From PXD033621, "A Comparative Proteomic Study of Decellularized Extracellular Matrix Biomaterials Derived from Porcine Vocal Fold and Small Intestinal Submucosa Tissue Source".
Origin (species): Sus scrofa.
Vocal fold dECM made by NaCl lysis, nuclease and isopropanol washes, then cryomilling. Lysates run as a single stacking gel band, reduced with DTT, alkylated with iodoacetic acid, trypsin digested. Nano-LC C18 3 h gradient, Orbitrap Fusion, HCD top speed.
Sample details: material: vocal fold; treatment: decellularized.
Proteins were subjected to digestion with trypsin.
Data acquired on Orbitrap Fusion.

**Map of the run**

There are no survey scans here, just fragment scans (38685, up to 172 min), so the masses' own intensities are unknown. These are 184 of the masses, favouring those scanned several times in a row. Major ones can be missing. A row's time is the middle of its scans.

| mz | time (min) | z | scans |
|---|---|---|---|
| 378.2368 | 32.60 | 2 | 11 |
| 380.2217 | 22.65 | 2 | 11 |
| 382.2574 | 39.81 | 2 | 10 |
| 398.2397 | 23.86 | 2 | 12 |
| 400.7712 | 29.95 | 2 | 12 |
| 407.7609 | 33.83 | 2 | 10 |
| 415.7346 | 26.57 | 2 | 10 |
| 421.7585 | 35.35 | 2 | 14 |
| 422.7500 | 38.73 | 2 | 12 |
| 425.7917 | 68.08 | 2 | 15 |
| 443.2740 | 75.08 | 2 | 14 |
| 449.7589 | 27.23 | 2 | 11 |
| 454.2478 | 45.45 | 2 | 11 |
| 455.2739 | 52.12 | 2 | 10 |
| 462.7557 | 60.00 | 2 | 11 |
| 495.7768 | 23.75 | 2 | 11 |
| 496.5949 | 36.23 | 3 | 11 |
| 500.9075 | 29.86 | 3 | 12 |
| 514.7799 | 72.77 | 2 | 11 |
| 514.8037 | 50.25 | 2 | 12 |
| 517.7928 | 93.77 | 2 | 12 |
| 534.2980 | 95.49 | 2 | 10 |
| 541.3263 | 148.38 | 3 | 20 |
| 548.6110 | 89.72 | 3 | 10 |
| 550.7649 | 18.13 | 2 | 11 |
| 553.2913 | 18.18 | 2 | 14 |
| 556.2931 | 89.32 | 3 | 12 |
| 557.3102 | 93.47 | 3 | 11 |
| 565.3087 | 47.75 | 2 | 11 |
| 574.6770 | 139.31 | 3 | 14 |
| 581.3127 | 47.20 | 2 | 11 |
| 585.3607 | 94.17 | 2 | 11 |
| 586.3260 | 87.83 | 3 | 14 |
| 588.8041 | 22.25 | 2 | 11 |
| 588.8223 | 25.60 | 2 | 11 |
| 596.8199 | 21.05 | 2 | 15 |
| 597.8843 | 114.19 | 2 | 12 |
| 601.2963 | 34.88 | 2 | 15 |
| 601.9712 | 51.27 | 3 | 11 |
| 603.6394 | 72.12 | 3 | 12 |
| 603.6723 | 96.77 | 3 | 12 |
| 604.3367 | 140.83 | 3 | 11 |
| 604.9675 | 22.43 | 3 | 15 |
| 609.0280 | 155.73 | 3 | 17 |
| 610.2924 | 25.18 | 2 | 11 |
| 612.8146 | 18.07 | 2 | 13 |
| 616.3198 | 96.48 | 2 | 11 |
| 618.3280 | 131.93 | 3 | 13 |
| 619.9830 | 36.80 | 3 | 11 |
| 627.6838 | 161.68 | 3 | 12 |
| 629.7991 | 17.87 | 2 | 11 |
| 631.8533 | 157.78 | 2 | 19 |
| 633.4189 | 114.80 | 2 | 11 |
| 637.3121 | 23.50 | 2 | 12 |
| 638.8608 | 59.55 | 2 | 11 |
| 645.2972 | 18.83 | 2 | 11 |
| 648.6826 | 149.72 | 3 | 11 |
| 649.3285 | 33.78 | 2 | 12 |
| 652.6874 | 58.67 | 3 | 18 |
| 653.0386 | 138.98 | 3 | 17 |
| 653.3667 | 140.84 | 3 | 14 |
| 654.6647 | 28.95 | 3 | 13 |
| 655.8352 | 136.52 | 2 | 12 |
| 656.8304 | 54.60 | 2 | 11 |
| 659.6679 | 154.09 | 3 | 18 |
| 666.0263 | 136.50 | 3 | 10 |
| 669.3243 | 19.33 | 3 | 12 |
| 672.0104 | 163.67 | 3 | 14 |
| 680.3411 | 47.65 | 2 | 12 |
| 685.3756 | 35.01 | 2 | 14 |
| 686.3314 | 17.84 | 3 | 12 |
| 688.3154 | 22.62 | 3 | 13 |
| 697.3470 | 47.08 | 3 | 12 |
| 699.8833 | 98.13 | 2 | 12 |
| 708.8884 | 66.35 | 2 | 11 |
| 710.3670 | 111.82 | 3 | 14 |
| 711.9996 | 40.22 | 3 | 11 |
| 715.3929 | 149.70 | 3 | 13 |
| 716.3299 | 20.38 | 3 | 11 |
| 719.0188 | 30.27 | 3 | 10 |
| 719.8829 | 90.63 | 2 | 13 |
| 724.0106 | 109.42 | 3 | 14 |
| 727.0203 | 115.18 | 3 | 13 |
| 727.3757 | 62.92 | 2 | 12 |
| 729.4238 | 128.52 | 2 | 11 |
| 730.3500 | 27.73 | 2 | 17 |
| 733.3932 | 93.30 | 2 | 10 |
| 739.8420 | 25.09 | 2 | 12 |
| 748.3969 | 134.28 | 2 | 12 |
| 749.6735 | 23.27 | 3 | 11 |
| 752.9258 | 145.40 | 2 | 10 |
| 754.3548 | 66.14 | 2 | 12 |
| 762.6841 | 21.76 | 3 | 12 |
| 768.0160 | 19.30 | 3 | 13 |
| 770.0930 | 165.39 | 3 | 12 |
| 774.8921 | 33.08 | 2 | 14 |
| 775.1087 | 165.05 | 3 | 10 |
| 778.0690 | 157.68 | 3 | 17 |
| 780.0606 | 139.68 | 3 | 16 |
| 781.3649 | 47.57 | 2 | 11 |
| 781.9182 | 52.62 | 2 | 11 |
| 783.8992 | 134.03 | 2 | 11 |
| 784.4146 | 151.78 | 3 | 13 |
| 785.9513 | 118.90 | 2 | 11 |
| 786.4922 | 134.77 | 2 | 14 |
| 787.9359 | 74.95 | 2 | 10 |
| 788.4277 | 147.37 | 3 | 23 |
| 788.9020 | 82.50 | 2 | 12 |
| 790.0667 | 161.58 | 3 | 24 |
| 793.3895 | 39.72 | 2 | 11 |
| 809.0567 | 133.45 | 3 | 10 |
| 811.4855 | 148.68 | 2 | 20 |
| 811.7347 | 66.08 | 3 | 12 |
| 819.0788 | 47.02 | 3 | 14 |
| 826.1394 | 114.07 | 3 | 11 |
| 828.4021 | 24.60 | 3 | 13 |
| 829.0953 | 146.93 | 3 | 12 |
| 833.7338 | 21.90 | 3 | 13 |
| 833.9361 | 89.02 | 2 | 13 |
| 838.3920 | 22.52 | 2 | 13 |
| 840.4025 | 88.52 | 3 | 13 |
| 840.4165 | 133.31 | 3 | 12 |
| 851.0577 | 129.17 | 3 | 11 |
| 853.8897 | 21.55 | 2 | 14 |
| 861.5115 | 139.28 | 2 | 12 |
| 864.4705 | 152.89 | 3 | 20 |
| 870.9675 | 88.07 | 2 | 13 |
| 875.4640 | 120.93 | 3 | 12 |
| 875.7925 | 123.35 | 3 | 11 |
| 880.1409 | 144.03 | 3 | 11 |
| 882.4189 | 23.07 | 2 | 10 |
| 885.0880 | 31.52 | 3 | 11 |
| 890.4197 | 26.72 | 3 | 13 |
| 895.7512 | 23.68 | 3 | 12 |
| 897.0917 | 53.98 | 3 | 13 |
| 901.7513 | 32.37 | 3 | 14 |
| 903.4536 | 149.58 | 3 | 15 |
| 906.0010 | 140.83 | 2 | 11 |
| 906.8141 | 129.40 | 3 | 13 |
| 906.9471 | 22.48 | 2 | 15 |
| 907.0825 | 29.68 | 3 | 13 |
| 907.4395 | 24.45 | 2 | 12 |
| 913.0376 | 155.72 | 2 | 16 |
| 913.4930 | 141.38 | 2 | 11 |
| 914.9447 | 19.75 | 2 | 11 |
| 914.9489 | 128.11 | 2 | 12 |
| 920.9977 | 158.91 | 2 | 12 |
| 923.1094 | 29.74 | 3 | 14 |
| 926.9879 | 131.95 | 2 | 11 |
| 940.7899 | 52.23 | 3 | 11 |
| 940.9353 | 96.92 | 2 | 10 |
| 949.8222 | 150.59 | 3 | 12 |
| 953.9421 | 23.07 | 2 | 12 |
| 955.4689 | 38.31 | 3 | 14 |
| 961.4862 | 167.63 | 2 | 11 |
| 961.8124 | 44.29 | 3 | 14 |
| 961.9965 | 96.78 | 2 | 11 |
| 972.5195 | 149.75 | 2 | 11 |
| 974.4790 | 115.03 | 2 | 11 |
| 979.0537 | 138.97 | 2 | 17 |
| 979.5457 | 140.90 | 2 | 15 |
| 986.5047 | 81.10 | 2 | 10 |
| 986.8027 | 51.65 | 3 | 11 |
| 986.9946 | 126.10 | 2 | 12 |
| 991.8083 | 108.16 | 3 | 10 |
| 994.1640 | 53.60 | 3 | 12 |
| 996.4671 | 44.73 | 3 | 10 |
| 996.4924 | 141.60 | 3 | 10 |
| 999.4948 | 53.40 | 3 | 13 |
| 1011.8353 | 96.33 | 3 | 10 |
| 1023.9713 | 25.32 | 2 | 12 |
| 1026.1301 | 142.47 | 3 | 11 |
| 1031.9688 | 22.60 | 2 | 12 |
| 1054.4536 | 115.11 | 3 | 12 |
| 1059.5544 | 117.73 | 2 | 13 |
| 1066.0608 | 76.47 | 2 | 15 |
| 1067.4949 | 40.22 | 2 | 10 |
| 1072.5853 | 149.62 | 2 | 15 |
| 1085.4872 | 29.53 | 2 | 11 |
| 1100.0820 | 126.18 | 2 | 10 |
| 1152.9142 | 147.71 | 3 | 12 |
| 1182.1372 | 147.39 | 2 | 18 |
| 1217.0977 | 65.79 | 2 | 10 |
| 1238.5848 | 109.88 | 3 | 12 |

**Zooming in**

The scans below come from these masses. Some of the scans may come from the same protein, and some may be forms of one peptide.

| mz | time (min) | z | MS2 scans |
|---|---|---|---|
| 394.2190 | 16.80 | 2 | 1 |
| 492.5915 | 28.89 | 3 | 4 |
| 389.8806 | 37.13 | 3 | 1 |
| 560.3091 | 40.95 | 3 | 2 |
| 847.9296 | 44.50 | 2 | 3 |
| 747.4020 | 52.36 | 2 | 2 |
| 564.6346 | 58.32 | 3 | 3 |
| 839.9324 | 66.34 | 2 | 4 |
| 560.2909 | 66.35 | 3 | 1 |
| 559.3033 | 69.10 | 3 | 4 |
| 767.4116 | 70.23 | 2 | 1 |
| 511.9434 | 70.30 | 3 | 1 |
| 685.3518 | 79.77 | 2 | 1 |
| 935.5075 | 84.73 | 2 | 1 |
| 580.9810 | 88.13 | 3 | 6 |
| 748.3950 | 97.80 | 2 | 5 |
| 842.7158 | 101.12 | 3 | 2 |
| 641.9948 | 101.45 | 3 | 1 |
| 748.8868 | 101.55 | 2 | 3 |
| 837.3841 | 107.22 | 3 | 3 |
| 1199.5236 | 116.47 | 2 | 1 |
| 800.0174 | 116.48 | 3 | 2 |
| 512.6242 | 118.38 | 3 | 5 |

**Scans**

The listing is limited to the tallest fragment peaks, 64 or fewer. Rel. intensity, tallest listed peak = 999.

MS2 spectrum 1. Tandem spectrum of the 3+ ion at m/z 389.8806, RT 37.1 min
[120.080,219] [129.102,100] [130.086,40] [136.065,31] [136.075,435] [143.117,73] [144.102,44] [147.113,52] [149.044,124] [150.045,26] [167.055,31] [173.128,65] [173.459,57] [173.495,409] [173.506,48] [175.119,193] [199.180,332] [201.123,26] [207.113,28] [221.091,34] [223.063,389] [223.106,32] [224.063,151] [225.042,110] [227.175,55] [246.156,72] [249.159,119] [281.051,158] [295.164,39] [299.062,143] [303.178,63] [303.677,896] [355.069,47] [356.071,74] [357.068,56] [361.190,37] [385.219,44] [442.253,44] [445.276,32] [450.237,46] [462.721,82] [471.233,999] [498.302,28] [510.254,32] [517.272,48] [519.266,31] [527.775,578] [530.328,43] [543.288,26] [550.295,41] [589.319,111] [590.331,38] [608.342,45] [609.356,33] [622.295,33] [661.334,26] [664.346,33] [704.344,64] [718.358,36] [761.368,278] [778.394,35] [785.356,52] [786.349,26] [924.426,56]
Interpretation: ILYGDFRQR 0.99
From: Myosin-7 (MYH7, P79293)
Fragment annotation:
- 120.080: imm. F
- 136.075: imm. Y
- 175.119: y1
- 199.180: a2
- 221.091: internal-YG
- 227.175: b2
- 295.164: y4-NH3++
- 303.178: y2
- 303.677: y4++
- 361.190: y5++
- 442.253: y3-NH3
- 462.721: y7-NH3++
- 471.233: y7++
- 519.266: y8-NH3++
- 527.775: y8++
- 589.319: y4-NH3
- 704.344: y5-NH3
- 761.368: y6-NH3
- 778.394: y6
- 924.426: y7-NH3

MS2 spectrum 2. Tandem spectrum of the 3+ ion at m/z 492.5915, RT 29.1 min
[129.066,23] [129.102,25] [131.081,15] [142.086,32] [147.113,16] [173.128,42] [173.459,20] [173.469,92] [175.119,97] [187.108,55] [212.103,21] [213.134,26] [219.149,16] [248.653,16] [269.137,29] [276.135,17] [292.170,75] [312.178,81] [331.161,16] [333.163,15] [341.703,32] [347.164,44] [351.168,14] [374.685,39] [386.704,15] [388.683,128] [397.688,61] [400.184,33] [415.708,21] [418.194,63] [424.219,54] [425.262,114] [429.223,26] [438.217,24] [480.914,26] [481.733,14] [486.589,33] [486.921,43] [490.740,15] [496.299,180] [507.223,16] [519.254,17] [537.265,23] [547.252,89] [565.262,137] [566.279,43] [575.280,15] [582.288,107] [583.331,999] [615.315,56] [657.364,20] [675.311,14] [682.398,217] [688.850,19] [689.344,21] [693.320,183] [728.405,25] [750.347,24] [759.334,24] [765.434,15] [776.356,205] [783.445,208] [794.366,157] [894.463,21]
Interpretation: K[Carboxymethyl]GSSFQTVSALHR 0.75
From: Myosin-7 (MYH7, P79293), if the peptide is right
Fragment annotation:
- 175.119: y1
- 187.108: internal-VS
- 213.134: y3++
- 248.653: y4++
- 276.135: internal-FQ
- 292.170: y5++
- 312.178: y2
- 331.161: b3
- 341.703: y6++
- 347.164: b6++
- 388.683: b7-H2O++
- 397.688: b7++
- 400.184: b4-H2O
- 418.194: b4
- 425.262: y3
- 438.217: b8-H2O++
- 481.733: b9-H2O++
- 486.589: precursor-H2O+++
- 486.921: precursor-NH3+++
- 490.740: b9++
- 496.299: y4
- 537.265: a5
- 547.252: b5-H2O
- 565.262: b5
- 583.331: y5
- 675.311: b6-H2O
- 682.398: y6
- 693.320: b6
- 765.434: y7-H2O
- 776.356: b7-H2O
- 783.445: y7
- 794.366: b7

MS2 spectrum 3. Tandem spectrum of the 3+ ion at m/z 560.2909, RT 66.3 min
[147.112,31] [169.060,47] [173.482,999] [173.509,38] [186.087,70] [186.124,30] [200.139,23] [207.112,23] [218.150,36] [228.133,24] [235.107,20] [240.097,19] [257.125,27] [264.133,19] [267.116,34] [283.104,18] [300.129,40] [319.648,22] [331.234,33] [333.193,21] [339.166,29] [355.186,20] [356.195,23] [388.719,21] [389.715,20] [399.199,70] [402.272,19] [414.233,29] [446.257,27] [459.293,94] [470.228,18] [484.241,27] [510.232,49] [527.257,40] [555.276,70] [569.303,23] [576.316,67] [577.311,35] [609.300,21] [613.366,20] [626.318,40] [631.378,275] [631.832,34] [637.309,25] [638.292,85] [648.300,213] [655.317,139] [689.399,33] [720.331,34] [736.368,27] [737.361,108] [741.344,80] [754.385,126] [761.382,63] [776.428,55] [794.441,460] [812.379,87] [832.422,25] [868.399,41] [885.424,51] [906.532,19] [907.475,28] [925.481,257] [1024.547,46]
Interpretation: GQNVQQVMYATGALAK 0.99
From: Myosin-7 (MYH7, P79293)
Fragment annotation:
- 147.112: y1
- 169.060: b2-NH3
- 186.087: b2
- 200.139: y2-H2O
- 207.112: internal-YA-CO
- 218.150: y2
- 228.133: internal-VQ
- 235.107: internal-YA
- 257.125: internal-QQ
- 283.104: b3-NH3
- 300.129: b3
- 331.234: y3
- 356.195: internal-VQQ
- 388.719: y8-H2O++
- 399.199: b4
- 402.272: y4
- 459.293: y5
- 510.232: b5-NH3
- 527.257: b5
- 613.366: y7-H2O
- 631.378: y7
- 631.832: y12-H2O++
- 637.309: b6-H2O
- 638.292: b6-NH3
- 655.317: b6
- 736.368: b7-H2O
- 737.361: b7-NH3
- 754.385: b7
- 776.428: y8-H2O
- 794.441: y8
- 868.399: b8-NH3
- 885.424: b8
- 907.475: y9-H2O
- 925.481: y9
- 1024.547: y10

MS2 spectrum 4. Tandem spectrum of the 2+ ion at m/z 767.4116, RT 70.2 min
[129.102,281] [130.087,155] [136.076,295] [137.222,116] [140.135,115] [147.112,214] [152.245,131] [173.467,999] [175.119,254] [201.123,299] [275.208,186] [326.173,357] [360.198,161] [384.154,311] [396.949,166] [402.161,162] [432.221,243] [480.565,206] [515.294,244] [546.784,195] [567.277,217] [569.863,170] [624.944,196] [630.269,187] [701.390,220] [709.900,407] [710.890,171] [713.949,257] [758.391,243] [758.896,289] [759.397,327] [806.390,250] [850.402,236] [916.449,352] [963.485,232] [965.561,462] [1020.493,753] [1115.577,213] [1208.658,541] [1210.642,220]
Interpretation: DPLNETVVDLYKK 0.90
From: Myosin-7 (MYH7, P79293)
Fragment annotation:
- 129.102: y1-H2O
- 130.087: y1-NH3
- 136.076: imm. Y
- 147.112: y1
- 275.208: y2
- 326.173: b3
- 701.390: y12-NH3++
- 709.900: y12++
- 758.896: precursor-NH3++
- 759.397: precursor-NH3++ 13C
- 965.561: y8
- 1208.658: y10

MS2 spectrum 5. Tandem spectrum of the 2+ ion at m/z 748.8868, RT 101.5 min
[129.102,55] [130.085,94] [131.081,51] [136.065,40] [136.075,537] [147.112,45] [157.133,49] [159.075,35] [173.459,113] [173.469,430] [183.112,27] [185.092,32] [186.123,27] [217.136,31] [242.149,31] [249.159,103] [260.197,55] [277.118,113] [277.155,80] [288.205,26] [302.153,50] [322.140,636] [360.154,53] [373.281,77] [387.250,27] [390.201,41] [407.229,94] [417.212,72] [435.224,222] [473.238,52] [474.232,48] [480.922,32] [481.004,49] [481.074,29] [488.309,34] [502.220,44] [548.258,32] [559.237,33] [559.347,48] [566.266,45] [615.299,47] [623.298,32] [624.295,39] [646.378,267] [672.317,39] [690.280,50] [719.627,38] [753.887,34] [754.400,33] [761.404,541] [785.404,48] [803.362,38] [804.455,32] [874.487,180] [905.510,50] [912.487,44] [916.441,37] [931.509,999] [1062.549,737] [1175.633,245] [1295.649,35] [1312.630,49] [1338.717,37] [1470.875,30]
Interpretation: SAYLMGLN[Deamidated]SADLLK 0.99
From: Myosin-7 (MYH7, P79293)
Fragment annotation:
- 129.102: y1-H2O
- 130.085: y1-NH3
- 131.081: a2
- 136.075: imm. Y
- 147.112: y1
- 159.075: b2
- 249.159: internal-YL-CO
- 260.197: y2
- 277.155: internal-YL
- 302.153: internal-LMG
- 322.140: b3
- 373.281: y3
- 407.229: a4
- 417.212: b4-H2O
- 435.224: b4
- 488.309: y4
- 548.258: b5-H2O
- 559.347: y5
- 566.266: b5
- 646.378: y6
- 761.404: y7
- 874.487: y8
- 931.509: y9
- 1062.549: y10
- 1175.633: y11

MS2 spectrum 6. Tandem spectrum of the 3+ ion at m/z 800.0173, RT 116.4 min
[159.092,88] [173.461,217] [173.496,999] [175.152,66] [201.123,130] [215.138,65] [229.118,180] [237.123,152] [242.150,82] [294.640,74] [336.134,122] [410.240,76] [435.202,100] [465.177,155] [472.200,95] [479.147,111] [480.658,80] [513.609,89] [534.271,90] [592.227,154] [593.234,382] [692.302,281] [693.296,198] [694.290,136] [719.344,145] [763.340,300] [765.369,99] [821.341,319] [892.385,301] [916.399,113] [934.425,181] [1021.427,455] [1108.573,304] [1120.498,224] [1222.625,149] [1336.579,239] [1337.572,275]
Interpretation: M[Oxidation]ESDLTQLQSEVEEAVQEC[Carboxymethyl]R 0.99
From: a variant or close relative of Myosin-7 (MYH7, P79293)
Fragment annotation:
- 201.123: internal-DL-CO
- 215.138: internal-LT
- 229.118: internal-DL
- 242.150: internal-QL
- 336.134: y2
- 465.177: y3
- 479.147: b4
- 592.227: b5
- 593.234: y4
- 692.302: y5
- 763.340: y6
- 821.341: b7
- 892.385: y7
- 916.399: b8-H2O
- 934.425: b8
- 1021.427: y8
- 1120.498: y9
- 1336.579: y11
- 1337.572: y11 13C

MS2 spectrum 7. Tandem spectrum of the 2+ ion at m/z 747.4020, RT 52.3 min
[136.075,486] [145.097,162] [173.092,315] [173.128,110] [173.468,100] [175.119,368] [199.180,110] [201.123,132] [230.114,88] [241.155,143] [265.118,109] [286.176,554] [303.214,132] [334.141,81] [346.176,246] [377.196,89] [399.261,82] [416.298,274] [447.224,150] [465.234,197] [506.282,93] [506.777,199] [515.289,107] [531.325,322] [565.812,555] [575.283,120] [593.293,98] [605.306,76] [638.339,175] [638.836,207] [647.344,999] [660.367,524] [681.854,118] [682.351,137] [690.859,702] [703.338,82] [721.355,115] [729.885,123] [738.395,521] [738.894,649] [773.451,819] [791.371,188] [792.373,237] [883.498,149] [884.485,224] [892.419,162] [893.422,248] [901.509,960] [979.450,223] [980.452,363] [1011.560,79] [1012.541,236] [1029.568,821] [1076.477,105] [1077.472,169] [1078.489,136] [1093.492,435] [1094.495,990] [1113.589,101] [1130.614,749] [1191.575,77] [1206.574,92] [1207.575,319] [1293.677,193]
Interpretation: LSYTQQLEDLKR 0.99
From: a variant or close relative of Myosin-7 (MYH7, P79293)
Fragment annotation:
- 136.075: imm. Y
- 173.128: a2
- 175.119: y1
- 201.123: b2
- 230.114: internal-TQ
- 265.118: internal-YT
- 303.214: y2
- 346.176: b3-H2O
- 416.298: y3
- 447.224: b4-H2O
- 465.234: b4
- 506.282: y8-H2O++
- 506.777: y8-NH3++
- 515.289: y8++
- 531.325: y4
- 565.812: y9++
- 575.283: b5-H2O
- 593.293: b5
- 638.339: y10-H2O++
- 638.836: y10-NH3++
- 647.344: y10++
- 660.367: y5
- 681.854: y11-H2O++
- 682.351: y11-NH3++
- 690.859: y11++
- 703.338: b6-H2O
- 721.355: b6
- 738.395: precursor-H2O++
- 738.894: precursor-NH3++
- 773.451: y6
- 883.498: y7-H2O
- 884.485: y7-NH3
- 901.509: y7
- 1011.560: y8-H2O
- 1012.541: y8-NH3
- 1029.568: y8
- 1113.589: y9-NH3
- 1130.614: y9
- 1293.677: y10
Looks chimeric with: TALINSTGEEVAMR, 2+, precursor 746.38. Ions: b2 173.092, b3 286.176, y3 377.196, b4 399.261, y5 605.306, y7 791.371, y8 892.419, y9 979.450, y10 1093.492, y11 1206.574

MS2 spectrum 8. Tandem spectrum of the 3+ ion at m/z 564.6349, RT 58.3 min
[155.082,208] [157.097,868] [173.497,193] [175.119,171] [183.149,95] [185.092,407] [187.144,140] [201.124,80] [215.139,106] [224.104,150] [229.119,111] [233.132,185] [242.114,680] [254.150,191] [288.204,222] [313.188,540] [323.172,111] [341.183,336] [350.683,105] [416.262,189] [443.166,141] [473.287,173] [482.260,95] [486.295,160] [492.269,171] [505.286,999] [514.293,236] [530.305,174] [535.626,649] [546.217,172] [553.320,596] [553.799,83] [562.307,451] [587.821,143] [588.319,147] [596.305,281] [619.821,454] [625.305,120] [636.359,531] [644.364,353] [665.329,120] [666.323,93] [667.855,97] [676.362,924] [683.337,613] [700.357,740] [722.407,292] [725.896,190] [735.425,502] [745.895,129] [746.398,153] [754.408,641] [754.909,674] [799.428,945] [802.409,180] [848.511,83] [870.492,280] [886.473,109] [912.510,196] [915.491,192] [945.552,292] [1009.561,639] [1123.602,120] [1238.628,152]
Interpretation: SPGVIDNPLVM[Oxidation]HQLR 0.99
From: Myosin-7 (MYH7, P79293)
Fragment annotation:
- 155.082: internal-PG
- 157.097: a2
- 175.119: y1
- 185.092: b2
- 201.124: internal-ID-CO
- 224.104: b3-H2O
- 229.119: internal-ID
- 242.114: b3
- 254.150: internal-PGV
- 288.204: y2
- 313.188: a4
- 323.172: b4-H2O
- 341.183: b4
- 350.683: y5++
- 416.262: y3
- 473.287: y8-CH4SO++
- 482.260: internal-PGVID
- 505.286: y8++
- 530.305: y9-CH4SO++
- 535.626: y14+++
- 553.320: y4
- 553.799: y9-NH3++
- 562.307: y9++
- 587.821: y10-CH4SO++
- 588.319: y10-CH4SO++ 13C
- 596.305: internal-PGVIDN
- 619.821: y10++
- 636.359: y5-CH4SO
- 644.364: y11-CH4SO++
- 665.329: b7-H2O
- 667.855: y11-NH3++
- 676.362: y11++
- 683.337: b7
- 700.357: y5
- 722.407: y13-CH4SO++
- 725.896: y12++
- 735.425: y6-CH4SO
- 745.895: y13-NH3++
- 746.398: y13-NH3++ 13C
- 754.408: y13++
- 754.909: y13++ 13C
- 799.428: y6
- 848.511: y7-CH4SO
- 912.510: y7
- 1009.561: y8
- 1123.602: y9
- 1238.628: y10

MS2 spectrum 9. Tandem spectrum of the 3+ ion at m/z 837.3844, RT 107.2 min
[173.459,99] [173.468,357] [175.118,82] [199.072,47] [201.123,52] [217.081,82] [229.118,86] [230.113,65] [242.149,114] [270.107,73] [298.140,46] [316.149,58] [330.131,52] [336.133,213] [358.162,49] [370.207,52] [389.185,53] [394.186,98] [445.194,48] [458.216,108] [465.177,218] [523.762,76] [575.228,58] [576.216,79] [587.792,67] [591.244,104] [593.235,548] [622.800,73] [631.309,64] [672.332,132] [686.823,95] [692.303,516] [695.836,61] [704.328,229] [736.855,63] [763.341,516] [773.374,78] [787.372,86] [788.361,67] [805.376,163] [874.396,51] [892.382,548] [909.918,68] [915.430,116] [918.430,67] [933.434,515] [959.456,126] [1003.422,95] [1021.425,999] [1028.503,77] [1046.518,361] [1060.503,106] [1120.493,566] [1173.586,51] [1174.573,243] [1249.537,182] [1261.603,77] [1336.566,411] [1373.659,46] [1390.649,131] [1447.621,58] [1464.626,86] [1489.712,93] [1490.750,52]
Relative to scan 6, the neutral mass is about 112.10 Da heavier. The peaks in common include scan 6's y3, y4, y5, y6, y7, y8, y9 and y11. Shifted by that mass: scan 6's b4 to 591.244 (b5 here), b5 to 704.328 (b6 here), b7 to 933.434 (b8 here), b8 to 1046.518 (b9 here).
Interpretation: KMESDLTQLQSEVEEAVQEC[Carboxymethyl]R 0.99
From: a variant or close relative of Myosin-7 (MYH7, P79293)
Fragment annotation:
- 175.118: y1
- 199.072: internal-ES-H2O
- 201.123: internal-DL-CO
- 217.081: internal-ES
- 229.118: internal-DL
- 230.113: internal-TQ
- 242.149: internal-QL
- 298.140: internal-SDL-H2O
- 316.149: internal-SDL
- 330.131: internal-EEA
- 336.133: y2
- 358.162: internal-EVE
- 370.207: internal-QLQ
- 389.185: b3
- 394.186: b7-H2O++
- 445.194: internal-ESDL
- 465.177: y3
- 523.762: b9++
- 575.228: y4-H2O
- 587.792: b10++
- 591.244: b5
- 593.235: y4
- 622.800: b11-NH3++
- 631.309: b11++
- 686.823: b12-H2O++
- 692.303: y5
- 704.328: b6
- 736.855: b13-NH3++
- 763.341: y6
- 787.372: b7-H2O
- 805.376: b7
- 892.382: y7
- 909.918: b16++
- 915.430: b8-H2O
- 933.434: b8
- 959.456: b17++
- 1003.422: y8-H2O
- 1021.425: y8
- 1028.503: b9-H2O
- 1046.518: b9
- 1120.493: y9
- 1174.573: b10
- 1249.537: y10
- 1261.603: b11
- 1336.566: y11
- 1390.649: b12
- 1464.626: y12
- 1489.712: b13

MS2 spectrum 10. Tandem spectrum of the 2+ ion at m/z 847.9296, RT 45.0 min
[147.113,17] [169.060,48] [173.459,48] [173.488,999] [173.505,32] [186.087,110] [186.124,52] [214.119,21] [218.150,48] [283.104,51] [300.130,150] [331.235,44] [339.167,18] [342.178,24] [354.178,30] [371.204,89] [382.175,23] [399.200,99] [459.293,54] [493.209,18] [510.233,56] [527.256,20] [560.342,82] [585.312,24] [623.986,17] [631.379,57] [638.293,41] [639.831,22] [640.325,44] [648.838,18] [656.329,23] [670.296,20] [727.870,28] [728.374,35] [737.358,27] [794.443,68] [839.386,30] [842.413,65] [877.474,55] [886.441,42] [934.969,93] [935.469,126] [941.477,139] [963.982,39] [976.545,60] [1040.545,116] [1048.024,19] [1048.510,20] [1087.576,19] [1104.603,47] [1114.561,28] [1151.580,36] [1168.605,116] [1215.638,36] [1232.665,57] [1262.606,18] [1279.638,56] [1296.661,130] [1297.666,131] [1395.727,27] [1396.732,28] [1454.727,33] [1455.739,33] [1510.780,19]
Relative to scan 3, the neutral mass is about 15.99 Da heavier. Recurring here: that scan's b4, b5, y1, y2, y3, y5, y7 and y8. Moved by the same mass: scan 3's y9 to 941.477, y10 to 1040.545.
Interpretation: GQNVQQVM[Oxidation]YATGALAK 0.99
From: Myosin-7 (MYH7, P79293)
Fragment annotation:
- 147.113: y1
- 169.060: b2-NH3
- 186.087: b2
- 186.124: internal-NV-CO
- 214.119: internal-NV
- 218.150: y2
- 283.104: b3-NH3
- 300.130: b3
- 331.235: y3
- 342.178: internal-QNV
- 371.204: a4
- 382.175: b4-NH3
- 399.200: b4
- 459.293: y5
- 510.233: b5-NH3
- 527.256: b5
- 560.342: y6
- 631.379: y7
- 638.293: b6-NH3
- 639.831: y12-H2O++
- 640.325: y12-NH3++
- 648.838: y12++
- 737.358: b7-NH3
- 794.443: y8
- 877.474: y9-CH4SO
- 941.477: y9
- 976.545: y10-CH4SO
- 1040.545: y10
- 1104.603: y11-CH4SO
- 1151.580: y11-NH3
- 1168.605: y11
- 1232.665: y12-CH4SO
- 1279.638: y12-NH3
- 1296.661: y12
- 1297.666: y12 13C
- 1395.727: y13
- 1396.732: y13 13C

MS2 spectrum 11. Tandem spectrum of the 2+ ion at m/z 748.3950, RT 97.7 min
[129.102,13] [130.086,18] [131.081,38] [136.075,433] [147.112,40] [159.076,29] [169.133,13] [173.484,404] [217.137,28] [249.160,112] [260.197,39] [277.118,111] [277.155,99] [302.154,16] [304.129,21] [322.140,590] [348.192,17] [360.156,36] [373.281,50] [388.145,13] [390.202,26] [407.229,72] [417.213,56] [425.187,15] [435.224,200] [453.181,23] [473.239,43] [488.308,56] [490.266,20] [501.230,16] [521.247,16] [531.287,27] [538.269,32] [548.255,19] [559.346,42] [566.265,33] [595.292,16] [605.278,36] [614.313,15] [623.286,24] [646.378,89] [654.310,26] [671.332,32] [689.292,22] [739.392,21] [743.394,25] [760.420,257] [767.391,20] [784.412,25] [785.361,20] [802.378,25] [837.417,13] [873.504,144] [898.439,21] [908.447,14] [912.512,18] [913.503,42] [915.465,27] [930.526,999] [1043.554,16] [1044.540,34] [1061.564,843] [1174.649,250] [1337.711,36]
Compared with scan 5, this peptide measures about 0.98 Da lighter. Recurring here: scan 5's b4, b5, y1, y2, y3, y4, y5 and y6. Moved by the same mass: that scan's y7 to 760.420, y8 to 873.504, y9 to 930.526, y10 to 1061.564, y11 to 1174.649.
Interpretation: SAYLMGLNSADLLK 0.99
From: Myosin-7 (MYH7, P79293)
Fragment annotation:
- 129.102: y1-H2O
- 130.086: y1-NH3
- 131.081: a2
- 136.075: imm. Y
- 147.112: y1
- 159.076: b2
- 249.160: internal-YL-CO
- 260.197: y2
- 277.155: internal-YL
- 302.154: internal-LMG
- 304.129: b3-H2O
- 322.140: b3
- 348.192: internal-AYL
- 373.281: y3
- 388.145: internal-NSAD
- 407.229: a4
- 417.213: b4-H2O
- 435.224: b4
- 488.308: y4
- 531.287: y10++
- 538.269: a5
- 548.255: b5-H2O
- 559.346: y5
- 566.265: b5
- 595.292: a6
- 605.278: b6-H2O
- 623.286: b6
- 646.378: y6
- 739.392: precursor-H2O++
- 743.394: y7-NH3
- 760.420: y7
- 873.504: y8
- 912.512: y9-H2O
- 913.503: y9-NH3
- 930.526: y9
- 1043.554: y10-H2O
- 1044.540: y10-NH3
- 1061.564: y10
- 1174.649: y11
- 1337.711: y12

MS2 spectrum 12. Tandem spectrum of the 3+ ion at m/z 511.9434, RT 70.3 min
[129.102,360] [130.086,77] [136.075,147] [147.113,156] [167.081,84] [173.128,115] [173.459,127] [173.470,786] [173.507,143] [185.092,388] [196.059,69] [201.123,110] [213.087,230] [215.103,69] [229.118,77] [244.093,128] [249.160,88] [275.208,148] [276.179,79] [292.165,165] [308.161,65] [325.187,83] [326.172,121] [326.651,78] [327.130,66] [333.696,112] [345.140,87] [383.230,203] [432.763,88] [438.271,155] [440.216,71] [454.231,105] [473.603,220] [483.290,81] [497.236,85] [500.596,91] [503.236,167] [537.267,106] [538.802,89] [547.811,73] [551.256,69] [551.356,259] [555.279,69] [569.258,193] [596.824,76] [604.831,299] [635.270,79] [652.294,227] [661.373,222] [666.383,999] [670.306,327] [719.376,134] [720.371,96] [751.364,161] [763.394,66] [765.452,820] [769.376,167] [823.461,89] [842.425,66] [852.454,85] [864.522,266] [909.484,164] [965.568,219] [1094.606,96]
Same neutral mass as scan 4, at another charge and at about the same time. Recurring here: that scan's b3, y1, y2 and y8.
Interpretation: DPLNETVVDLYKK 0.98
From: Myosin-7 (MYH7, P79293)
Fragment annotation:
- 129.102: y1-H2O
- 130.086: y1-NH3
- 136.075: imm. Y
- 147.113: y1
- 173.128: internal-TV-CO
- 185.092: a2
- 201.123: internal-TV
- 213.087: b2
- 215.103: internal-VD
- 229.118: internal-DL
- 244.093: internal-NE
- 275.208: y2
- 276.179: y4++
- 292.165: internal-YK
- 308.161: b3-H2O
- 325.187: y5-NH3++
- 326.172: b3
- 327.130: internal-NET-H2O
- 333.696: y5++
- 345.140: internal-NET
- 383.230: y6++
- 432.763: y7++
- 438.271: y3
- 440.216: b4
- 454.231: internal-PLNE
- 473.603: y12+++
- 483.290: y8++
- 538.802: y9-H2O++
- 547.811: y9++
- 551.356: y4
- 555.279: internal-PLNET
- 569.258: b5
- 604.831: y10++
- 652.294: b6-H2O
- 661.373: y11++
- 666.383: y5
- 670.306: b6
- 751.364: b7-H2O
- 765.452: y6
- 769.376: b7
- 864.522: y7
- 965.568: y8
- 1094.606: y9

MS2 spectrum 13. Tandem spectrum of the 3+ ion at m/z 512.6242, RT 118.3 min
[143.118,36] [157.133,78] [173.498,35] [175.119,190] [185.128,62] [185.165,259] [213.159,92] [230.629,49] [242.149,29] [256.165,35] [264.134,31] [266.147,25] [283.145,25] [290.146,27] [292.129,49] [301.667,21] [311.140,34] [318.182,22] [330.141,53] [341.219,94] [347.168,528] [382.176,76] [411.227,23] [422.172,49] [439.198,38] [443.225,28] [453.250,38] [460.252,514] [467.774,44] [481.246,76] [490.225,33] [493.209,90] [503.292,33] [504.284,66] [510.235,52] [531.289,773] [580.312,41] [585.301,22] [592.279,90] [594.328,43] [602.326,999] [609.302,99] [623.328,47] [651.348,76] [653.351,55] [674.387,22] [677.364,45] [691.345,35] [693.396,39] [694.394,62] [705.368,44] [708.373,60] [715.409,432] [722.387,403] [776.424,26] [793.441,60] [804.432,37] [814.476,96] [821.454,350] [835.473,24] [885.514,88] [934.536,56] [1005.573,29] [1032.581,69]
Interpretation: VIQYFAVIAAIGDR 0.99
From: Myosin-7 (MYH7, P79293)
Fragment annotation:
- 157.133: internal-IA-CO
- 175.119: y1
- 185.128: internal-IA
- 185.165: a2
- 213.159: b2
- 230.629: y4++
- 242.149: internal-IQ
- 256.165: internal-IAA
- 264.134: internal-QY-CO
- 266.147: y5++
- 283.145: internal-YF-CO
- 290.146: y2
- 292.129: internal-QY
- 301.667: y6++
- 311.140: internal-YF
- 318.182: internal-FAV
- 330.141: y3-NH3
- 341.219: b3
- 347.168: y3
- 382.176: internal-YFA
- 439.198: internal-QYF
- 443.225: y4-NH3
- 460.252: y4
- 481.246: internal-YFAV
- 504.284: b4
- 510.235: internal-QYFA
- 531.289: y5
- 585.301: y6-NH3
- 602.326: y6
- 651.348: b5
- 653.351: y12-H2O++
- 694.394: a6
- 715.409: y7
- 722.387: b6
- 804.432: b7-NH3
- 814.476: y8
- 821.454: b7
- 885.514: y9
- 934.536: b8
- 1005.573: b9
- 1032.581: y10

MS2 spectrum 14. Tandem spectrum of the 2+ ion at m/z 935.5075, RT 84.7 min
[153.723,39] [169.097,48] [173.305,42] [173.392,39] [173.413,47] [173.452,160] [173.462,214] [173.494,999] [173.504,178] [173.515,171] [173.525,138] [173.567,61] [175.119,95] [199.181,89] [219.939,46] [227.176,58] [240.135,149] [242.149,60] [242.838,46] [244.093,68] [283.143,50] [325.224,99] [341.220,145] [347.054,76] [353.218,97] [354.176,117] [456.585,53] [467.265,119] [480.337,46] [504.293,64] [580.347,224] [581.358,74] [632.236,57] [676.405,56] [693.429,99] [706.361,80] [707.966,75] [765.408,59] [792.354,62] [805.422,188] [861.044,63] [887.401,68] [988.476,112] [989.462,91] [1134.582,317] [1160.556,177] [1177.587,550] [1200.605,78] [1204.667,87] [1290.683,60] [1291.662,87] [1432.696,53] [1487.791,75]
Interpretation: ILNPAAIPEGQ[Deamidated]FIDSRK 0.40; else ILNPAAIPEGQFIDSR[Deamidated]K 0.30
From: Myosin-7 (MYH7, P79293), if the peptide is right
Fragment annotation, assuming the first:
- 199.181: a2
- 227.176: b2
- 240.135: internal-PAA
- 283.143: internal-NPA
- 341.220: b3
- 353.218: internal-PAAI
- 354.176: internal-NPAA
- 580.347: b6
- 676.405: b7-NH3
- 693.429: b7
- 765.408: y14++
- 1160.556: y10-NH3
- 1177.587: y10
- 1290.683: y11

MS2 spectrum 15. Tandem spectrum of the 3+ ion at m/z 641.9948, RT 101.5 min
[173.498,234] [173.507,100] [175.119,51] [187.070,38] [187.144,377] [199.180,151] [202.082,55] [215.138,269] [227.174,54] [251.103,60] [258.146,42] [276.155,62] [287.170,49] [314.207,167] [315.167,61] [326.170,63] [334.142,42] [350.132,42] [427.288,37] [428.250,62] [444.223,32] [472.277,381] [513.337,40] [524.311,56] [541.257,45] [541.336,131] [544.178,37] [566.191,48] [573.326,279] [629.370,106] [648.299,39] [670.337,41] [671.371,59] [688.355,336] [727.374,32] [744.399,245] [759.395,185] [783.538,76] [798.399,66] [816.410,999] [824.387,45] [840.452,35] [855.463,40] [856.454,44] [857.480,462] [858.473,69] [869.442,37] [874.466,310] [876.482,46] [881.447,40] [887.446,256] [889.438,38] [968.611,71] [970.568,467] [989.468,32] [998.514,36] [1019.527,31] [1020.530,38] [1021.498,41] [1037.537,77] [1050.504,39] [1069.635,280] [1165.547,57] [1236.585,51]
Interpretation: LLSNLFAN[Deamidated]YAGADTPVEK 0.99
From: Myosin-7 (MYH7, P79293)
Fragment annotation:
- 187.070: internal-AN[Deamidated]
- 199.180: a2
- 202.082: internal-SN
- 227.174: b2
- 258.146: y2-H2O
- 276.155: y2
- 287.170: y5++
- 314.207: b3
- 315.167: internal-LSN
- 326.170: internal-PVE
- 334.142: internal-FAN[Deamidated]
- 350.132: internal-AN[Deamidated]Y
- 428.250: b4
- 444.223: y9++
- 472.277: y4
- 513.337: a5
- 524.311: b5-NH3
- 541.336: b5
- 573.326: y5
- 670.337: y6-H2O
- 671.371: b6-NH3
- 688.355: y6
- 759.395: y7
- 798.399: y8-H2O
- 816.410: y8
- 856.454: b8-H2O
- 869.442: y9-H2O
- 874.466: b8
- 887.446: y9
- 1019.527: b9-H2O
- 1020.530: b9-H2O 13C
- 1037.537: b9
- 1050.504: y10
- 1165.547: y11
- 1236.585: y12

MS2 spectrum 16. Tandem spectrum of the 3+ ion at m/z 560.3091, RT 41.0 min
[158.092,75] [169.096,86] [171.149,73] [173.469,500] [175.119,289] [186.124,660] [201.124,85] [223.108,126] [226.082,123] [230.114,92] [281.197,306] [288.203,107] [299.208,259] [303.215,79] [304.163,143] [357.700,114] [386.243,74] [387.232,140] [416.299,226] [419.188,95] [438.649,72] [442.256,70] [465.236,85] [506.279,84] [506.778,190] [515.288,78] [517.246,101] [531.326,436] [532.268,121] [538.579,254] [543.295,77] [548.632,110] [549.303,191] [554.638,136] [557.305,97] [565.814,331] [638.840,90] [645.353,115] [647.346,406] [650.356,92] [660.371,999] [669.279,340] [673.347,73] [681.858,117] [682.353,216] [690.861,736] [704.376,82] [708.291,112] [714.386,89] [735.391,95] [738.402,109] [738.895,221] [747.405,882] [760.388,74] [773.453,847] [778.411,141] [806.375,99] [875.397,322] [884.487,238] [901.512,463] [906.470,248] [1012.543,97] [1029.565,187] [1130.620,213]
Relative to scan 7, the neutral mass is about 185.12 Da heavier. Recurring here: scan 7's y6, y7, y8, y8++, y9, y9++, y10++ and y11++. Moved by the same mass: scan 7's b2 to 386.243 (b4 here), b4 to 650.356 (b6 here), b5 to 778.411 (b7 here), b6 to 906.470 (b8 here).
Interpretation: GKLSYTQQLEDLKR 0.99
From: a variant or close relative of Myosin-7 (MYH7, P79293)
Fragment annotation:
- 158.092: y1-NH3
- 169.096: b2-NH3
- 175.119: y1
- 186.124: b2
- 201.124: internal-LS
- 230.114: internal-TQ
- 281.197: b3-H2O
- 299.208: b3
- 303.215: y2
- 386.243: b4
- 387.232: y6++
- 416.299: y3
- 442.256: y7-H2O++
- 465.236: internal-LSYT
- 506.279: y8-H2O++
- 506.778: y8-NH3++
- 515.288: y8++
- 531.326: y4
- 549.303: b5
- 554.638: precursor-NH3+++
- 557.305: y9-NH3++
- 565.814: y9++
- 647.346: y10++
- 650.356: b6
- 660.371: y5
- 681.858: y11-H2O++
- 682.353: y11-NH3++
- 690.861: y11++
- 738.402: y12-H2O++
- 738.895: y12-NH3++
- 747.405: y12++
- 773.453: y6
- 778.411: b7
- 884.487: y7-NH3
- 901.512: y7
- 906.470: b8
- 1012.543: y8-NH3
- 1029.565: y8
- 1130.620: y9

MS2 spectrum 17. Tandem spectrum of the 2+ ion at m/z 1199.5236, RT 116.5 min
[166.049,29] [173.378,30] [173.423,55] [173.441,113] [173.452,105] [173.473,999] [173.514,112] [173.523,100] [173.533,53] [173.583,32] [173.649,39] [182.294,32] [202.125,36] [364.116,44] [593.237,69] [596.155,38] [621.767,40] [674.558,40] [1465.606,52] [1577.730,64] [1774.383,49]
Interpretation: M[Oxidation]ESDLTQLQSEVEEAVQEC[Carboxymethyl]R 0.60
From: a variant or close relative of Myosin-7 (MYH7, P79293), if the peptide is right
Fragment annotation:
- 364.116: b3
- 593.237: y4
- 1577.730: y13

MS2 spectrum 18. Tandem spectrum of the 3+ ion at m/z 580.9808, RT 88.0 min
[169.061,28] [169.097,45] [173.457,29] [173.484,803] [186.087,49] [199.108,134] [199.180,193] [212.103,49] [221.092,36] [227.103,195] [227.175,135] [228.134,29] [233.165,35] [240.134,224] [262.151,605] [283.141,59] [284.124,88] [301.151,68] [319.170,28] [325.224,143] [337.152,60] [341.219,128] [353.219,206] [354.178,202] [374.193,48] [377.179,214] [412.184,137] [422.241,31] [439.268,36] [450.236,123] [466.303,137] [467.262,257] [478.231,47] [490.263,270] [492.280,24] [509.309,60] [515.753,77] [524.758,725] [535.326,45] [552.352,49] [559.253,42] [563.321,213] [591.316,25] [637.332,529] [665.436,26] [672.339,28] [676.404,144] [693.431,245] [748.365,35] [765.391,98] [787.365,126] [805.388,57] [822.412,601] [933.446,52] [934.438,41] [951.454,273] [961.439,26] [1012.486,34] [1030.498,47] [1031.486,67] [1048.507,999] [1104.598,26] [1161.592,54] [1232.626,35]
Interpretation: ILNPAAIPEGQFIDSR 0.99
From: Myosin-7 (MYH7, P79293)
Fragment annotation:
- 169.097: internal-PA
- 186.087: internal-GQ
- 199.108: internal-PE-CO
- 199.180: a2
- 212.103: internal-NP
- 227.103: internal-PE
- 227.175: b2
- 228.134: internal-LN
- 240.134: internal-PAA
- 262.151: y2
- 283.141: internal-NPA
- 284.124: internal-PEG
- 319.170: y5++
- 341.219: b3
- 353.219: internal-PAAI
- 354.178: internal-NPAA
- 374.193: y6-H2O++
- 377.179: y3
- 412.184: internal-PEGQ
- 490.263: y4
- 492.280: b5-NH3
- 509.309: b5
- 515.753: y9-H2O++
- 524.758: y9++
- 559.253: internal-PEGQF
- 563.321: b6-NH3
- 637.332: y5
- 665.436: a7
- 672.339: internal-PEGQFI
- 676.404: b7-NH3
- 693.431: b7
- 748.365: y6-NH3
- 765.391: y6
- 805.388: y7-NH3
- 822.412: y7
- 933.446: y8-H2O
- 951.454: y8
- 1030.498: y9-H2O
- 1031.486: y9-NH3
- 1048.507: y9
- 1104.598: b11
- 1161.592: y10
- 1232.626: y11

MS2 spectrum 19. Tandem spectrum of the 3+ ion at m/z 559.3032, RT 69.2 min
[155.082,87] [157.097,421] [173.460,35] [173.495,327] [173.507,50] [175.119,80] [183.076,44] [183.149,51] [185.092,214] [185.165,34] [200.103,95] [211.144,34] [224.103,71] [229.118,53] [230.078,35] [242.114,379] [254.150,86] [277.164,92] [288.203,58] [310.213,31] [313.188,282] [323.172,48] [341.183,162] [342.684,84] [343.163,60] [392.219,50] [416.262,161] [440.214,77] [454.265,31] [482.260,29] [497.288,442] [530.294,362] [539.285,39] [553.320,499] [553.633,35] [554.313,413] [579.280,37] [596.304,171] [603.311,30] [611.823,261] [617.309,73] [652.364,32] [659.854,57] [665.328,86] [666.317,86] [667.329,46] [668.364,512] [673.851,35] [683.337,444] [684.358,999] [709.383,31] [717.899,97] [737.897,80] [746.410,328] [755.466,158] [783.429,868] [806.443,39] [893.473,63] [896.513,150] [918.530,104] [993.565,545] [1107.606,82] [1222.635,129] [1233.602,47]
Relative to scan 8, the neutral mass is about 16.00 Da lighter. Shared peaks include that scan's b2, b3, b4, b7, y1, y2, y3 and y4. Shifted by that mass, divided by the ion's charge: that scan's y5 to 684.358, y5++ to 342.684, y6 to 783.429, y7 to 896.513, y8 to 993.565.
Interpretation: SPGVIDNPLVMHQLR 0.99
From: Myosin-7 (MYH7, P79293)
Fragment annotation:
- 155.082: internal-PG
- 157.097: a2
- 175.119: y1
- 183.149: internal-PL-CO
- 185.092: b2
- 211.144: internal-PL
- 224.103: b3-H2O
- 229.118: internal-ID
- 230.078: internal-DN
- 242.114: b3
- 254.150: internal-PGV
- 277.164: y4++
- 288.203: y2
- 310.213: internal-PLV
- 313.188: a4
- 323.172: b4-H2O
- 341.183: b4
- 342.684: y5++
- 343.163: internal-IDN
- 392.219: y6++
- 416.262: y3
- 440.214: internal-IDNP
- 454.265: b5
- 482.260: internal-PGVID
- 497.288: y8++
- 530.294: y14+++
- 553.320: y4
- 553.633: precursor-NH3+++
- 554.313: y9++
- 596.304: internal-PGVIDN
- 603.311: y10-NH3++
- 611.823: y10++
- 659.854: y11-NH3++
- 665.328: b7-H2O
- 667.329: y5-NH3
- 668.364: y11++
- 683.337: b7
- 684.358: y5
- 709.383: y12-NH3++
- 717.899: y12++
- 737.897: y13-NH3++
- 746.410: y13++
- 783.429: y6
- 893.473: b9
- 896.513: y7
- 993.565: y8
- 1107.606: y9
- 1222.635: y10

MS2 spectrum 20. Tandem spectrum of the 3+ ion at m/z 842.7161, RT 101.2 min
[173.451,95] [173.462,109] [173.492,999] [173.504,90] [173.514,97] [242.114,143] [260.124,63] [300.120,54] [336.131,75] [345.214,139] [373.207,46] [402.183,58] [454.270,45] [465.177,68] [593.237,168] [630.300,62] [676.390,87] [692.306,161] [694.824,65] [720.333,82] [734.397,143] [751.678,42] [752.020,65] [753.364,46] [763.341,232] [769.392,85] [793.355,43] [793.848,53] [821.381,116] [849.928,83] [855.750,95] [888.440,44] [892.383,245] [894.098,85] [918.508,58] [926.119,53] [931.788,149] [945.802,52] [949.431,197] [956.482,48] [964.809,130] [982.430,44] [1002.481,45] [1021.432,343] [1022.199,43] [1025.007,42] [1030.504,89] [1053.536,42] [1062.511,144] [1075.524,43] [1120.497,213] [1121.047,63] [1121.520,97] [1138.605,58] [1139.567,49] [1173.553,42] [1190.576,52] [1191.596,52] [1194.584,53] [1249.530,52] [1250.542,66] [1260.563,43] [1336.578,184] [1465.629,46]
Compared with scan 9, the neutral mass is about 16.00 Da heavier. The peaks in common include that scan's y4, y5, y6, y7, y8, y9, y10 and y11. Shifted by that mass: that scan's b6 to 720.333, b7 to 821.381, b8 to 949.431, b9 to 1062.511, b10 to 1190.576.
Interpretation: KM[Oxidation]ESDLTQLQSEVEEAVQEC[Carboxymethyl]R 0.99
From: a variant or close relative of Myosin-7 (MYH7, P79293)
Fragment annotation:
- 336.131: y2
- 402.183: b7-H2O++
- 465.177: y3
- 593.237: y4
- 630.300: b11-H2O++
- 692.306: y5
- 694.824: b12-H2O++
- 720.333: b6
- 753.364: b13++
- 763.341: y6
- 821.381: b7
- 892.383: y7
- 949.431: b8
- 1021.432: y8
- 1062.511: b9
- 1120.497: y9
- 1173.553: b10-NH3
- 1190.576: b10
- 1249.530: y10
- 1250.542: y10 13C
- 1336.578: y11

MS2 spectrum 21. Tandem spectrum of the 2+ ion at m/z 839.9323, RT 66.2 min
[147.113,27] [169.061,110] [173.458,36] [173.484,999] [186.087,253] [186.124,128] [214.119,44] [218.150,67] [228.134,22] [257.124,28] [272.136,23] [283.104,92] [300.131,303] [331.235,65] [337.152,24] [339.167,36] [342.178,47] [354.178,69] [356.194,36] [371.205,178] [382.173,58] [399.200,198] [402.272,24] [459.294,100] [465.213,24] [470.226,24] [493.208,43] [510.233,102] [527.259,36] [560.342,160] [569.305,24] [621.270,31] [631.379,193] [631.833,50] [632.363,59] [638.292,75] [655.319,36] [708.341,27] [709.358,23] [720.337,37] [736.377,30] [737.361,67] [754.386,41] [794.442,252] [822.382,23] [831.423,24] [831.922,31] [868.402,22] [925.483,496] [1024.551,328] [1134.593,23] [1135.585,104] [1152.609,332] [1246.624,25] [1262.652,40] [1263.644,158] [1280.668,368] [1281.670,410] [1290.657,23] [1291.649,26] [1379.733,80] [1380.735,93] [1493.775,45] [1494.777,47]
The same neutral mass as scan 3, in a different charge state and at about the same time. Shared peaks include scan 3's y2, y3, y4, y5, y7, y8, y9 and y10.
Interpretation: GQNVQQVMYATGALAK 0.99
From: Myosin-7 (MYH7, P79293)
Fragment annotation:
- 147.113: y1
- 169.061: b2-NH3
- 186.087: b2
- 186.124: internal-NV-CO
- 214.119: internal-NV
- 218.150: y2
- 228.134: internal-VQ
- 257.124: internal-QQ
- 272.136: a3
- 283.104: b3-NH3
- 300.131: b3
- 331.235: y3
- 342.178: internal-QNV
- 356.194: internal-VQQ
- 371.205: a4
- 382.173: b4-NH3
- 399.200: b4
- 402.272: y4
- 459.294: y5
- 510.233: b5-NH3
- 527.259: b5
- 560.342: y6
- 631.379: y7
- 631.833: y12-H2O++
- 638.292: b6-NH3
- 655.319: b6
- 736.377: b7-H2O
- 737.361: b7-NH3
- 754.386: b7
- 794.442: y8
- 831.423: precursor-NH3++
- 831.922: precursor-NH3++ 13C
- 868.402: b8-NH3
- 925.483: y9
- 1024.551: y10
- 1134.593: y11-H2O
- 1135.585: y11-NH3
- 1152.609: y11
- 1262.652: y12-H2O
- 1263.644: y12-NH3
- 1280.668: y12
- 1281.670: y12 13C
- 1379.733: y13
- 1380.735: y13 13C
- 1493.775: y14
- 1494.777: y14 13C

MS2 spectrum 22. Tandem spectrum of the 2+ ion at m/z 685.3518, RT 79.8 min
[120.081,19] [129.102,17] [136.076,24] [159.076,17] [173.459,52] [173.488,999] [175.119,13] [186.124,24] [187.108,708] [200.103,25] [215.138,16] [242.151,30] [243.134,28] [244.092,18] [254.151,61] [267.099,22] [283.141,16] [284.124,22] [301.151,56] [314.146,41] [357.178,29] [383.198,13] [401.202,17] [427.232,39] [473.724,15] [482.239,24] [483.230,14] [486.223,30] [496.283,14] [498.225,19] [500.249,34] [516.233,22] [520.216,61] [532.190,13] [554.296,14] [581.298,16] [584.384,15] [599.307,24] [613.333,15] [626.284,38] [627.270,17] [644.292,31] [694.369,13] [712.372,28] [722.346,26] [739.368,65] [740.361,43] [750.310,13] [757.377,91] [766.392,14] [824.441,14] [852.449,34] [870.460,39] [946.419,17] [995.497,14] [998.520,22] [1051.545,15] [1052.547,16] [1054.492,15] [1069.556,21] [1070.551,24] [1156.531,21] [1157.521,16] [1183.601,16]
Interpretation: GTLEDQIIQANPA 0.99
From: Myosin-7 (MYH7, P79293)
Fragment annotation:
- 159.076: b2
- 187.108: y2
- 200.103: internal-QA
- 215.138: internal-TL
- 242.151: internal-QI
- 243.134: internal-LE
- 244.092: internal-DQ
- 254.151: b3-H2O
- 283.141: y3-H2O
- 284.124: y3-NH3
- 301.151: y3
- 314.146: internal-QAN
- 357.178: internal-DQI
- 383.198: b4-H2O
- 401.202: b4
- 427.232: internal-IQAN
- 486.223: internal-LEDQ
- 498.225: b5-H2O
- 500.249: y5
- 516.233: b5
- 613.333: y6
- 626.284: b6-H2O
- 627.270: b6-NH3
- 644.292: b6
- 739.368: b7-H2O
- 757.377: b7
- 852.449: b8-H2O
- 870.460: b8
- 998.520: b9
- 1051.545: b10-H2O
- 1052.547: b10-H2O 13C
- 1069.556: b10
- 1070.551: b10 13C
- 1183.601: b11

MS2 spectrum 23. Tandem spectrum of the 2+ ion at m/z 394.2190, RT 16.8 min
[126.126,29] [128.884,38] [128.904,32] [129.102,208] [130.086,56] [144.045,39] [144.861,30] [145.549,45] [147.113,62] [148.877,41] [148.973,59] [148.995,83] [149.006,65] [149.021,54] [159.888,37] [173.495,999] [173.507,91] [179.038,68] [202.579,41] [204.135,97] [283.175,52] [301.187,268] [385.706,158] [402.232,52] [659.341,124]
Interpretation: KEQTPGK 0.99
From: Myosin-7 (MYH7, P79293)
Fragment annotation:
- 129.102: y1-H2O
- 130.086: y1-NH3
- 147.113: y1
- 204.135: y2
- 283.175: y3-H2O
- 301.187: y3
- 385.706: precursor-NH3++
- 402.232: y4
- 659.341: y6

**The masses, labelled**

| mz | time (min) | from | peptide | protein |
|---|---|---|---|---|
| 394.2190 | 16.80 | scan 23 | KEQTPGK | MYH7 |
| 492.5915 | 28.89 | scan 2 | K[Carboxymethyl]GSSFQTVSALHR (uncertain) | MYH7, if the peptide is right |
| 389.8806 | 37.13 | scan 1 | ILYGDFRQR | MYH7 |
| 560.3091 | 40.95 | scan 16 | GKLSYTQQLEDLKR | a variant or close relative of MYH7 |
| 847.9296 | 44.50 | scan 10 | GQNVQQVM[Oxidation]YATGALAK | MYH7 |
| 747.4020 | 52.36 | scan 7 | LSYTQQLEDLKR | a variant or close relative of MYH7 |
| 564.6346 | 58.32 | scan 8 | SPGVIDNPLVM[Oxidation]HQLR | MYH7 |
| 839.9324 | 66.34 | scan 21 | GQNVQQVMYATGALAK | MYH7 |
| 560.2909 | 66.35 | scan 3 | GQNVQQVMYATGALAK | MYH7 |
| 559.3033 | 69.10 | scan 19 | SPGVIDNPLVMHQLR | MYH7 |
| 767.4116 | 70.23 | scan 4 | DPLNETVVDLYKK | MYH7 |
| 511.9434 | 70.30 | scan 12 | DPLNETVVDLYKK | MYH7 |
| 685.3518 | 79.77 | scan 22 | GTLEDQIIQANPA | MYH7 |
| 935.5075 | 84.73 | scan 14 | ILNPAAIPEGQ[Deamidated]FIDSRK (only a guess) | MYH7, if the peptide is right |
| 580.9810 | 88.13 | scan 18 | ILNPAAIPEGQFIDSR | MYH7 |
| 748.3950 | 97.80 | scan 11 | SAYLMGLNSADLLK | MYH7 |
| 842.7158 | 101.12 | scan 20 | KM[Oxidation]ESDLTQLQSEVEEAVQEC[Carboxymethyl]R | a variant or close relative of MYH7 |
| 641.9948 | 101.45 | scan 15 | LLSNLFAN[Deamidated]YAGADTPVEK | MYH7 |
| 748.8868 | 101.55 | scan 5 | SAYLMGLN[Deamidated]SADLLK | MYH7 |
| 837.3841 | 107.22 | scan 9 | KMESDLTQLQSEVEEAVQEC[Carboxymethyl]R | a variant or close relative of MYH7 |
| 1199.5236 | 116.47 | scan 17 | M[Oxidation]ESDLTQLQSEVEEAVQEC[Carboxymethyl]R (uncertain) | a variant or close relative of MYH7, if the peptide is right |
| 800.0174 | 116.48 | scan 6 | M[Oxidation]ESDLTQLQSEVEEAVQEC[Carboxymethyl]R | a variant or close relative of MYH7 |
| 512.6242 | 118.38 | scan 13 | VIQYFAVIAAIGDR | MYH7 |

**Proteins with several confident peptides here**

- Scans 1, 3, 4, 5, 6, 7, 8, 9, 10, 11, 12, 13, 15, 16, 18, 19, 20, 21, 22 and 23: 14 peptides of Myosin-7 (MYH7, P79293) or of its close relatives. Scans 2, 14 and 17 may belong here too.